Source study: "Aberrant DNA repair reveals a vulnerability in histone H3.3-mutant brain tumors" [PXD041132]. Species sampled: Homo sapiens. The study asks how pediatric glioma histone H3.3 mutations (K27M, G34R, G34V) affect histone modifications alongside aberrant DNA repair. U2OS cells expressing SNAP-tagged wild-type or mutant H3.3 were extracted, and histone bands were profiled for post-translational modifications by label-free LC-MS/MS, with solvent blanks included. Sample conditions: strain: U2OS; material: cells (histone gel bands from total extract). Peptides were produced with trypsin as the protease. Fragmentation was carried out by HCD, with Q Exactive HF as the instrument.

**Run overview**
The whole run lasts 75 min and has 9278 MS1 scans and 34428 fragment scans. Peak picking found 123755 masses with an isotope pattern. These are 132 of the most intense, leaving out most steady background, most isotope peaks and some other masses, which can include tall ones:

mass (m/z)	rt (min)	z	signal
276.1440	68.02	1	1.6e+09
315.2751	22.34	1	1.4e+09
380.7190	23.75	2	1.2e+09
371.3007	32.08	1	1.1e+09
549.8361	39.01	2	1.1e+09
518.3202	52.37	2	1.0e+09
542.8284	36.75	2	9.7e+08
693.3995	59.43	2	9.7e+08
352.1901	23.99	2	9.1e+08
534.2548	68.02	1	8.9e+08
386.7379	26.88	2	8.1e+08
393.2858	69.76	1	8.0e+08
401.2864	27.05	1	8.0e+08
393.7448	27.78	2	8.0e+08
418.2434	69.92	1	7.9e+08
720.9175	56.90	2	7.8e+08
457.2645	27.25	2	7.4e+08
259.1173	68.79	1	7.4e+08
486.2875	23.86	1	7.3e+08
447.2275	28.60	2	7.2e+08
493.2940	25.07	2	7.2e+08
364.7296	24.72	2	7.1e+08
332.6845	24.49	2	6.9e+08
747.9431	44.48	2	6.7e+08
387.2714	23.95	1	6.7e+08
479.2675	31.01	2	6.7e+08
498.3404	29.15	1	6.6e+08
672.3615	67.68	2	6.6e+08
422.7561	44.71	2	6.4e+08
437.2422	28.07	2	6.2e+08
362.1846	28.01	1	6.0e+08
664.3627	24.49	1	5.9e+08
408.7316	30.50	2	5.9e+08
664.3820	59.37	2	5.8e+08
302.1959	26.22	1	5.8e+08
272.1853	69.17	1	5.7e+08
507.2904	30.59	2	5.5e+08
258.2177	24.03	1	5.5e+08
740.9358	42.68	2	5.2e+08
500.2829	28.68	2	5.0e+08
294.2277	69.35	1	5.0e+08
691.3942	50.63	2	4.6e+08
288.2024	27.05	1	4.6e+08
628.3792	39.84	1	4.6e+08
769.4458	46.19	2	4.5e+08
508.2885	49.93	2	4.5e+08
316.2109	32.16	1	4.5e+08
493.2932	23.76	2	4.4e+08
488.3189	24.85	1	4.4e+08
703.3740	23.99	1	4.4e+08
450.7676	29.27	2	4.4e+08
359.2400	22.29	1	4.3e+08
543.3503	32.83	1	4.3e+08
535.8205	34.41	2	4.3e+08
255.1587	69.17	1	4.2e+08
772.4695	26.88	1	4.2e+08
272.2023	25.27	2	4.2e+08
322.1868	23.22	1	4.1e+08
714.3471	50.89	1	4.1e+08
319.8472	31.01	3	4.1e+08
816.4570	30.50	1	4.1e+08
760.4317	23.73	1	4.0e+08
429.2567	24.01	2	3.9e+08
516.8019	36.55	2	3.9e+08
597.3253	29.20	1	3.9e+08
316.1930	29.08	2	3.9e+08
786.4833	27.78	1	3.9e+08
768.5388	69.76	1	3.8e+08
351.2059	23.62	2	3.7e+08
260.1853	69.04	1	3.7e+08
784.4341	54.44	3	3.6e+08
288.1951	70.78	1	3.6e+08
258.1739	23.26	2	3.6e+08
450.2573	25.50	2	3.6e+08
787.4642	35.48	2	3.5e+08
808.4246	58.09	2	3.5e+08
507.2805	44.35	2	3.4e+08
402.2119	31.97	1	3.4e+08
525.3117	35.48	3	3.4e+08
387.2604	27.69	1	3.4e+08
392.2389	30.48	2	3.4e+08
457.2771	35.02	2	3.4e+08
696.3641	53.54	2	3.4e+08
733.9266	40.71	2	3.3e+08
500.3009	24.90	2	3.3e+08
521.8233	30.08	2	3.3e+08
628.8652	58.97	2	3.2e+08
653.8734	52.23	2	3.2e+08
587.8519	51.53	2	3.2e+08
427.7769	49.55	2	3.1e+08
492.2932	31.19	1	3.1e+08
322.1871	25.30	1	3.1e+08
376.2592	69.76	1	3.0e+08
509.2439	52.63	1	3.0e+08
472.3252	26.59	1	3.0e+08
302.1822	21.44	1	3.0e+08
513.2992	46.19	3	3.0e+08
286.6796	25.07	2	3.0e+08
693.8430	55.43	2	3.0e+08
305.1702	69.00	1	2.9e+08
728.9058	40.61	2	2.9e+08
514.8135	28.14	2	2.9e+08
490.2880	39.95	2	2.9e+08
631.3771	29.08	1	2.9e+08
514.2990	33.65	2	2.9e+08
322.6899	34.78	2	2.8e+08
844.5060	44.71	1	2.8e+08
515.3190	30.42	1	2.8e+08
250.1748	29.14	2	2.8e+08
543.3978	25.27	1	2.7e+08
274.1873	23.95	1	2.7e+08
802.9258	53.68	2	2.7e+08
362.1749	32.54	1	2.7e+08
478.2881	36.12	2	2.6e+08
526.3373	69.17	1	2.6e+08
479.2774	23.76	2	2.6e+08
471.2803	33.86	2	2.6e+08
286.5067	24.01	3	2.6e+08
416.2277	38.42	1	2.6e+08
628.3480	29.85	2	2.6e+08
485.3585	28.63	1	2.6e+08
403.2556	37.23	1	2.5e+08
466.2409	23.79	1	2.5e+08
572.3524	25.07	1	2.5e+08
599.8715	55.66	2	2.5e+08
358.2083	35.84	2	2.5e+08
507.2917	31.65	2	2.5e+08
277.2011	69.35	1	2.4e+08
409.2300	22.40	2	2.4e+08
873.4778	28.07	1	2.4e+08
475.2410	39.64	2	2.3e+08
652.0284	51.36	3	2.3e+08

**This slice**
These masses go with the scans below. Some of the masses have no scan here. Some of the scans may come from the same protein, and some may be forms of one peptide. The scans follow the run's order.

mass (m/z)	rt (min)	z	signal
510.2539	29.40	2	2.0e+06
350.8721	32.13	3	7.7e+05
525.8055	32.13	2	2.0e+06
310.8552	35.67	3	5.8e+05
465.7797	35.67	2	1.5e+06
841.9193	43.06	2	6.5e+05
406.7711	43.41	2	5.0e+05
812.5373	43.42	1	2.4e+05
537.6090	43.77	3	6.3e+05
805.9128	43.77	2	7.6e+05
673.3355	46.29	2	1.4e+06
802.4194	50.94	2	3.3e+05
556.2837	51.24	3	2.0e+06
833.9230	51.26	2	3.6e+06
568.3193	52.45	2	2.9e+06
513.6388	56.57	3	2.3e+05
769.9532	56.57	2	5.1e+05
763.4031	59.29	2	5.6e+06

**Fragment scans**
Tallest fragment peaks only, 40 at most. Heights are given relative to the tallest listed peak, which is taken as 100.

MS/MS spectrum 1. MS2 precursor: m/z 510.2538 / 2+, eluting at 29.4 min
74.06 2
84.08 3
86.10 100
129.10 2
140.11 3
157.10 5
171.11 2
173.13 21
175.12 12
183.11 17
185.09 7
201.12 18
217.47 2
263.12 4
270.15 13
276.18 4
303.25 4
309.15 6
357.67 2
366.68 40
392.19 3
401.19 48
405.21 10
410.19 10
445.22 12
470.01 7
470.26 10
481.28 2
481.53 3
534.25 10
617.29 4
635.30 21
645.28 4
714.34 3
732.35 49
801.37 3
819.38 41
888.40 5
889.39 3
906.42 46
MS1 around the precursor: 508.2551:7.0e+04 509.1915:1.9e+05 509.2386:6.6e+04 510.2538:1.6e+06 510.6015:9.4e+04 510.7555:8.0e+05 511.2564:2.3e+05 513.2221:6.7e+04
Peak identities:
y1 +R	175.12
y3 +TE	405.21
y4 +E	534.25
y5 +T	635.30
y6 +P	732.35
y6++	366.68
y7 +S	819.38
y7++	410.19
y8 +S	906.42
b2 +IS	201.12
y5-H2O	617.29
y5-H2O++	309.15
y6-H2O	714.34
y6-H2O++	357.67
y7-H2O	801.37
y7-H2O++	401.19
y8-H2O	888.40
y8-NH3	889.39
b2-H2O	183.11
b3-H2O	270.15
a2	173.13
int. SP-CO	157.10
int. SP	185.09
immonium T	74.06
immonium L/I	86.10
Assignment: ISSPTETER
P(correct): 99%
Other candidates: n/a
Protein: Protein S100-A11 (S100A11, P31949)

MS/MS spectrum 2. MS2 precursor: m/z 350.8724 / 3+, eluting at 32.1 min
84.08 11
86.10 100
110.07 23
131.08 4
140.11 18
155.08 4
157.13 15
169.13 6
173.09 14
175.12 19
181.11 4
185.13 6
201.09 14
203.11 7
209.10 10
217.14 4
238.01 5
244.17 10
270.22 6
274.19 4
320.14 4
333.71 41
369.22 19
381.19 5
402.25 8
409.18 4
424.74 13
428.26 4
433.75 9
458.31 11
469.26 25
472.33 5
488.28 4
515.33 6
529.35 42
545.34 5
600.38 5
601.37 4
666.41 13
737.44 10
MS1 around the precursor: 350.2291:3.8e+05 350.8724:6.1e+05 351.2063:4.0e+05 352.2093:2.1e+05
Peak identities:
y1 +R	175.12
y2 +V	274.19
y3 +K[+56.0262]	458.31
y4 +A	529.35
y5 +H	666.41
y5++	333.71
y6 +A	737.44
y6++	369.22
y7++ +E	433.75
y8++ +A	469.26
b2 +LA	185.13
y7-H2O++	424.74
a2	157.13
int. AE-CO	173.09
int. AH-CO	181.11
int. AE	201.09
int. AH	209.10
int. AEAH	409.18
immonium L/I	86.10
immonium H	110.07
Assignment: LAEAHAK[+56.0262]VR
P(correct): 90%
Other candidates: n/a
Protein: DNA replication licensing factor MCM4 (MCM4, P33991)

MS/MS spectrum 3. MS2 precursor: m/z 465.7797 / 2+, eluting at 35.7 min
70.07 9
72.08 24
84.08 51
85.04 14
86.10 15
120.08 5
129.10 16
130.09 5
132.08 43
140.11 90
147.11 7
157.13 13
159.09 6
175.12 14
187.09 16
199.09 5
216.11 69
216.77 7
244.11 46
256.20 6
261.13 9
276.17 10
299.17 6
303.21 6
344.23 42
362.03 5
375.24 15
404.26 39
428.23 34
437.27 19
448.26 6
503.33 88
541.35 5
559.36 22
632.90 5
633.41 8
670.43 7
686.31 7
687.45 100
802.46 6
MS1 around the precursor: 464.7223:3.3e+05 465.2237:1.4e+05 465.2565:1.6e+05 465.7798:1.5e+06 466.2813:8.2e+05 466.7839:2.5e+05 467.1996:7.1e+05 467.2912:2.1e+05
Peak identities:
y1 +K	147.11
y2 +R	303.21
y3 +T	404.26
y4 +V	503.33
y5 +K[+56.0262]	687.45
y5++	344.23
y6++ +W	437.27
b2 +GW	244.11
b3 +K[+56.0262]	428.23
y1-H2O	129.10
y1-NH3	130.09
a2	216.11
int. K[+56.0262]VTR	541.35
immonium V	72.08
immonium K-NH3	84.08
immonium W	159.09
Assignment: GWK[+56.0262]VTRK
P(correct): 90%
Other candidates: n/a
Protein: Elongation factor 1-alpha 1 (EEF1A1, P68104) (or a close relative)

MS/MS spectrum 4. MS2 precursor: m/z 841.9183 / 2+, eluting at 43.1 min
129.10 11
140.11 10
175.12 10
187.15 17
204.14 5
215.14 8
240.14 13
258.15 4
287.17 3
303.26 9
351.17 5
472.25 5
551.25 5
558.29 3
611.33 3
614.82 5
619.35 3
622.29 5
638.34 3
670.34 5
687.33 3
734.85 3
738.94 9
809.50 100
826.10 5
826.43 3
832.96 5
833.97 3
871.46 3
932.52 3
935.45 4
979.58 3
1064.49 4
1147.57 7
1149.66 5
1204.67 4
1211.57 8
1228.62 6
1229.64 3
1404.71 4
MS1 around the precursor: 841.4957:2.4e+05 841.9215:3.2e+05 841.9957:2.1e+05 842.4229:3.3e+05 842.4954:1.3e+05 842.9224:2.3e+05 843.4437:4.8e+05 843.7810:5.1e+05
Peak identities:
y2 +GK	204.14
y3 +M[+15.9949]	351.17
y5 +AE	551.25
y6 +A	622.29
y8 +K[+56.0262]E	935.45
y9 +E	1064.49
y10 +F	1211.57
y11++ +K	670.34
y12++ +E	734.85
b2 +TI	215.14
b5 +EKF	619.35
b7 +EK[+56.0262]	932.52
y1-H2O	129.10
y3-CH4SO	287.17
y7-CH4SO	687.33
y8-CH4SO	871.46
y10-CH4SO	1147.57
y11-CH4SO++	638.34
y12-CH4SO	1404.71
b9-NH3++	558.29
a2	187.15
Assignment: TIEKFEK[+56.0262]EAAEM[+15.9949]GK
P(correct): 90%
Other candidates: n/a
Protein: Elongation factor 1-alpha 1 (EEF1A1, P68104) (or a close relative)

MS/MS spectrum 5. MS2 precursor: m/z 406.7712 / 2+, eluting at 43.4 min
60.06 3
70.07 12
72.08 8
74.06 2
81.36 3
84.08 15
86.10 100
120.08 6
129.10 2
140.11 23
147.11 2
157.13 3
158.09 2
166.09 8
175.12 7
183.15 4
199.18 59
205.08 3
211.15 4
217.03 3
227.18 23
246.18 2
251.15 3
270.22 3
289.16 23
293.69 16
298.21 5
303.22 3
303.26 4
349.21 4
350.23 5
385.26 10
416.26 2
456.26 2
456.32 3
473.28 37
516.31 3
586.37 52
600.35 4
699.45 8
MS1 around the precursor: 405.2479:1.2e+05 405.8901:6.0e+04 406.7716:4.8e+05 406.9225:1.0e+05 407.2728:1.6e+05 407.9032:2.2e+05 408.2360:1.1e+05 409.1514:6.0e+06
Peak identities:
y1 +R	175.12
y3 +GG	289.16
y4 +K[+56.0262]	473.28
y5 +I	586.37
y5++	293.69
y6 +L	699.45
y6++	350.23
b2 +LL	227.18
y1-NH3	158.09
y4-NH3	456.26
a2	199.18
int. IK[+56.0262]-CO	270.22
int. IK[+56.0262]	298.21
immonium L/I	86.10
Assignment: LLIK[+56.0262]GGR
P(correct): 85%
Other candidates: n/a
Protein: Dihydropyrimidinase-related protein 3 (DPYSL3, Q14195) (or a close relative)

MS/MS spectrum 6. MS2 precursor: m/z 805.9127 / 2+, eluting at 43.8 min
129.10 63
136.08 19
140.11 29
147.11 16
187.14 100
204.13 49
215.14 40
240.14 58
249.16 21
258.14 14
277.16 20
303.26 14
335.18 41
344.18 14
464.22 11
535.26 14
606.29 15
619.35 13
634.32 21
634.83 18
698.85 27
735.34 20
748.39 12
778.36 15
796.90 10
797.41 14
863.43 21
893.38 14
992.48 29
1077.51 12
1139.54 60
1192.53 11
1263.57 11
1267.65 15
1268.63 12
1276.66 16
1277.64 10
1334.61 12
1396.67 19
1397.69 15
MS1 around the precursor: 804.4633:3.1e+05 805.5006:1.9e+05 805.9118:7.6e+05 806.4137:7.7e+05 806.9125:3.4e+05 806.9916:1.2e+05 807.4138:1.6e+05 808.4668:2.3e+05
Compared with scan 4, this peptide measures about 72.01 Da lighter. Recurring here: that scan's b2, b5 and y2. Shifted by that mass, divided by the ion's charge: that scan's y8 to 863.43, y9 to 992.48, y10 to 1139.54, y11++ to 634.32, y12++ to 698.85.
Peak identities:
y1 +K	147.11
y2 +G	204.13
y3 +M	335.18
y4 +E	464.22
y5 +A	535.26
y6 +A	606.29
y7 +E	735.34
y8 +K	863.43
y9 +E	992.48
y10 +F	1139.54
y11++ +K	634.32
y12 +E	1396.67
y12++	698.85
b2 +TI	215.14
b3 +E	344.18
b5 +KF	619.35
b6 +E	748.39
y1-H2O	129.10
a2	187.14
precursor-H2O++	796.90
int. EK-H2O	240.14
int. EK	258.14
Assignment: TIEKFEKEAAEMGK
P(correct): 99%
Other candidates: n/a
Protein: Elongation factor 1-alpha 1 (EEF1A1, P68104) (or a close relative)

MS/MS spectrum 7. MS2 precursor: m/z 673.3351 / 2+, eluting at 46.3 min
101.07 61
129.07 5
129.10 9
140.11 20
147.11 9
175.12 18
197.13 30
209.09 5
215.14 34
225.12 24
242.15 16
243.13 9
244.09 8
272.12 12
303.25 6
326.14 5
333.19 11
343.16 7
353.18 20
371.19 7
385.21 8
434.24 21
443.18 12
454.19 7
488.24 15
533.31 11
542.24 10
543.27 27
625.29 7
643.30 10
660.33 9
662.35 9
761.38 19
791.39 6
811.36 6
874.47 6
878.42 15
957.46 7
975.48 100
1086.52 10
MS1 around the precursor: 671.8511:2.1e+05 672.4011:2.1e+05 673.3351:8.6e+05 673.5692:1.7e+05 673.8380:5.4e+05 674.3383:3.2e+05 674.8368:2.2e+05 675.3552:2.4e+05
Peak identities:
y1 +K	147.11
y2 +W	333.19
y3 +T	434.24
y4 +V	533.31
y5 +E	662.35
y6 +E	791.39
y7 +S	878.42
y8 +P	975.48
y8++	488.24
b2 +EL	243.13
b3 +Q	371.19
y1-H2O	129.10
y8-H2O	957.46
y9-NH3	1086.52
y9-H2O++	543.27
b2-H2O	225.12
b3-H2O	353.18
a2	215.14
int. LQ	242.15
int. PSEE	443.18
int. PSEEV	542.24
int. PSEEVT	643.30
immonium Q	101.07
Assignment: ELQPSEEVTWK
P(correct): 99%
Other candidates: n/a
Protein: NADH dehydrogenase [ubiquinone] 1 beta subcomplex subunit 1 (NDUFB1, O75438)

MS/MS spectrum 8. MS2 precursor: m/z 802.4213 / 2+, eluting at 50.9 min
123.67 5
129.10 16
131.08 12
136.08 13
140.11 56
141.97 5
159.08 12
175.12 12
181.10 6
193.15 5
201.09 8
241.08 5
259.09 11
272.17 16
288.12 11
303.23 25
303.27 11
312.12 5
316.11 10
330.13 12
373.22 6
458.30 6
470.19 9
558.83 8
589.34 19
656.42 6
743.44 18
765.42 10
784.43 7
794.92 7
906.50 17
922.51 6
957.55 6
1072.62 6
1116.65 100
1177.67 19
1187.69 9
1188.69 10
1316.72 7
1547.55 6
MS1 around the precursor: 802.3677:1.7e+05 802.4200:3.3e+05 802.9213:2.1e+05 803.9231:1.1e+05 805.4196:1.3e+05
Peak identities:
y1 +R	175.12
y2 +P	272.17
y3 +T	373.22
y5 +K[+56.0262]V	656.42
y6 +S	743.44
y7 +Y	906.50
y9 +PL	1116.65
y9++	558.83
y10 +A	1187.69
y11 +E	1316.72
b2 +SA	159.08
b3 +E	288.12
b5-H2O	470.19
a2	131.08
int. AE	201.09
int. EE-H2O	241.08
int. EE	259.09
int. AEE-H2O	312.12
int. AEE	330.13
immonium Y	136.08
y10 M+1	1188.69
Assignment: SAEEAPLYSK[+56.0262]VTPR
P(correct): 90%
Other candidates: n/a
Protein: Tyrosine-protein phosphatase non-receptor type 18 (PTPN18, Q99952)

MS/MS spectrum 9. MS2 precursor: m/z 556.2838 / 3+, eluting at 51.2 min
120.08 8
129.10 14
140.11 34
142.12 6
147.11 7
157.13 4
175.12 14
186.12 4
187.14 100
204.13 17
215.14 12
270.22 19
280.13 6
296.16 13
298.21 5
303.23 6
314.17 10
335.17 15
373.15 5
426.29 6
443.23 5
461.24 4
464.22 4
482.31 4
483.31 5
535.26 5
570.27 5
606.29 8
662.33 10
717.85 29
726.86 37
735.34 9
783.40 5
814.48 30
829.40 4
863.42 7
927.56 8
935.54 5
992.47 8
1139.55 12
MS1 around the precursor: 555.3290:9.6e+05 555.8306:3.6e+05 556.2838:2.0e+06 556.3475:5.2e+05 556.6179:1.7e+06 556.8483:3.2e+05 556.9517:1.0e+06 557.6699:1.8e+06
Compared with scan 4, this peptide measures about 15.99 Da lighter. Shared peaks include that scan's b2 and y2. Moved by the same mass, divided by the ion's charge: that scan's y3 to 335.17, y5 to 535.26, y6 to 606.29, y11++ to 662.33, y12++ to 726.86.
Peak identities:
y1 +K	147.11
y2 +G	204.13
y3 +M	335.17
y4 +E	464.22
y5 +A	535.26
y6 +A	606.29
y7 +E	735.34
y8 +K	863.42
y9 +E	992.47
y10 +F	1139.55
y10++	570.27
y11++ +K[+56.0262]	662.33
y12++ +E	726.86
y13++ +I	783.40
b2 +TI	215.14
y1-H2O	129.10
y2-H2O	186.12
y12-H2O++	717.85
a2	187.14
int. EK[+56.0262]-H2O	296.16
int. EK[+56.0262]	314.17
int. EK[+56.0262]F-H2O	443.23
int. EK[+56.0262]F	461.24
immonium F	120.08
Assignment: TIEK[+56.0262]FEKEAAEMGK
P(correct): 90%
Other candidates: n/a
Protein: Elongation factor 1-alpha 1 (EEF1A1, P68104) (or a close relative)

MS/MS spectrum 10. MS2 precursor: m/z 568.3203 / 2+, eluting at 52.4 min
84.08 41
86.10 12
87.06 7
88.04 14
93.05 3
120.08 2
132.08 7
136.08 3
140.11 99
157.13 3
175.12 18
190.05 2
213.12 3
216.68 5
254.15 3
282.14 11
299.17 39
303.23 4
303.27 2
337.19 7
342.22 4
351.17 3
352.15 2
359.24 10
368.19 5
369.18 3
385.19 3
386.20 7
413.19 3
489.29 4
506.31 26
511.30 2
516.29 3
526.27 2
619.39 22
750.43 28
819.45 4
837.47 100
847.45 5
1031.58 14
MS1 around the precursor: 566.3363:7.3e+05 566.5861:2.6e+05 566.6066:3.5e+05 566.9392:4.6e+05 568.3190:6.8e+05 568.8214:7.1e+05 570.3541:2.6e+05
Peak identities:
y1 +R	175.12
y2 +K[+56.0262]	359.24
y3 +F	506.31
y4 +L	619.39
y5 +M	750.43
y6 +S	837.47
y7++ +K[+56.0262]	511.30
b2 +NK[+56.0262]	299.17
b3 +S	386.20
y2-NH3	342.22
y3-NH3	489.29
y6-H2O	819.45
b2-NH3	282.14
b3-H2O	368.19
b3-NH3	369.18
a1	87.06
immonium L/I	86.10
immonium F	120.08
Assignment: NK[+56.0262]SMLFK[+56.0262]R
P(correct): 90%
Other candidates: n/a
Protein: NADH dehydrogenase [ubiquinone] 1 beta subcomplex subunit 1 (NDUFB1, O75438)

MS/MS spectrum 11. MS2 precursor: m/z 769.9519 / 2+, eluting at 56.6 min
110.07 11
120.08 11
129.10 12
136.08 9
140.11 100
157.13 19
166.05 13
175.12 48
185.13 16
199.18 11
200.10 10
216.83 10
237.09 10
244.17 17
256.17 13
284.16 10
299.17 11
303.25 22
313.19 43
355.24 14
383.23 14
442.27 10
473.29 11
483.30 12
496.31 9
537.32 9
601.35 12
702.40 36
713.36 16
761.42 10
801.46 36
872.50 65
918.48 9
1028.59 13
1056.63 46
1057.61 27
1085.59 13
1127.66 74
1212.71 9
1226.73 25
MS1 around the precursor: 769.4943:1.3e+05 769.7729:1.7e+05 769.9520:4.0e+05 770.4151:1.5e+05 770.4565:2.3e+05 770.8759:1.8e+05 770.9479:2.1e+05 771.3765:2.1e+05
Peak identities:
y1 +R	175.12
y4 +ALN	473.29
y5 +Q	601.35
y6 +T	702.40
y7 +V	801.46
y8 +A	872.50
y9 +K[+56.0262]	1056.63
y10 +A	1127.66
y11 +V	1226.73
b2 +LA	185.13
b3 +Q	313.19
b5 +VA	483.30
a2	157.13
int. AQ	200.10
int. AK[+56.0262]	256.17
int. AQV	299.17
int. VAK[+56.0262]	355.24
Assignment: LAQVAK[+56.0262]AVTQALNR
P(correct): 90%
Other candidates: n/a
Protein: Talin-1 (TLN1, Q9Y490)

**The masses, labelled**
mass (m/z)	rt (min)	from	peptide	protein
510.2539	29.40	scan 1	ISSPTETER	S100A11
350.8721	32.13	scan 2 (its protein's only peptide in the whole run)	LAEAHAK[+56.0262]VR	MCM4 (rests on one peptide)
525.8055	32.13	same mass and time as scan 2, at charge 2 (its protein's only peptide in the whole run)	LAEAHAK[+56.0262]VR	MCM4 (rests on one peptide)
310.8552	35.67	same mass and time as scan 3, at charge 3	GWK[+56.0262]VTRK	EEF1A1 (or a close relative)
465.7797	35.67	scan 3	GWK[+56.0262]VTRK	EEF1A1 (or a close relative)
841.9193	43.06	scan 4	TIEKFEK[+56.0262]EAAEM[+15.9949]GK	EEF1A1 (or a close relative)
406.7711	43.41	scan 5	LLIK[+56.0262]GGR	DPYSL3 (or a close relative)
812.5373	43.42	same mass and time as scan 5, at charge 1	LLIK[+56.0262]GGR	DPYSL3 (or a close relative)
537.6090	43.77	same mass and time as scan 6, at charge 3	TIEKFEKEAAEMGK	EEF1A1 (or a close relative)
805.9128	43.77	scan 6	TIEKFEKEAAEMGK	EEF1A1 (or a close relative)
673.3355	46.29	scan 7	ELQPSEEVTWK	NDUFB1
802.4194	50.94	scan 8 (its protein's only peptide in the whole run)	SAEEAPLYSK[+56.0262]VTPR	PTPN18 (rests on one peptide)
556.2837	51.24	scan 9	TIEK[+56.0262]FEKEAAEMGK	EEF1A1 (or a close relative)
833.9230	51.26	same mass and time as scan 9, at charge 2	TIEK[+56.0262]FEKEAAEMGK	EEF1A1 (or a close relative)
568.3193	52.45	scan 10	NK[+56.0262]SMLFK[+56.0262]R	NDUFB1
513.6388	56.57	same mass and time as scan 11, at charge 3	LAQVAK[+56.0262]AVTQALNR	TLN1
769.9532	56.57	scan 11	LAQVAK[+56.0262]AVTQALNR	TLN1
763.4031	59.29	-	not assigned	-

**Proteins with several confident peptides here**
- Scans 3, 4, 6 and 9: 2 peptides of Elongation factor 1-alpha 1 (EEF1A1, P68104). These scans cover residues 38-51 and 213-219 of its 462 residues. Each could also come from a close relative.
- Scans 7 and 10: 2 peptides of NADH dehydrogenase [ubiquinone] 1 beta subcomplex subunit 1 (NDUFB1, O75438). These scans cover residues 40-58 of its 58 residues.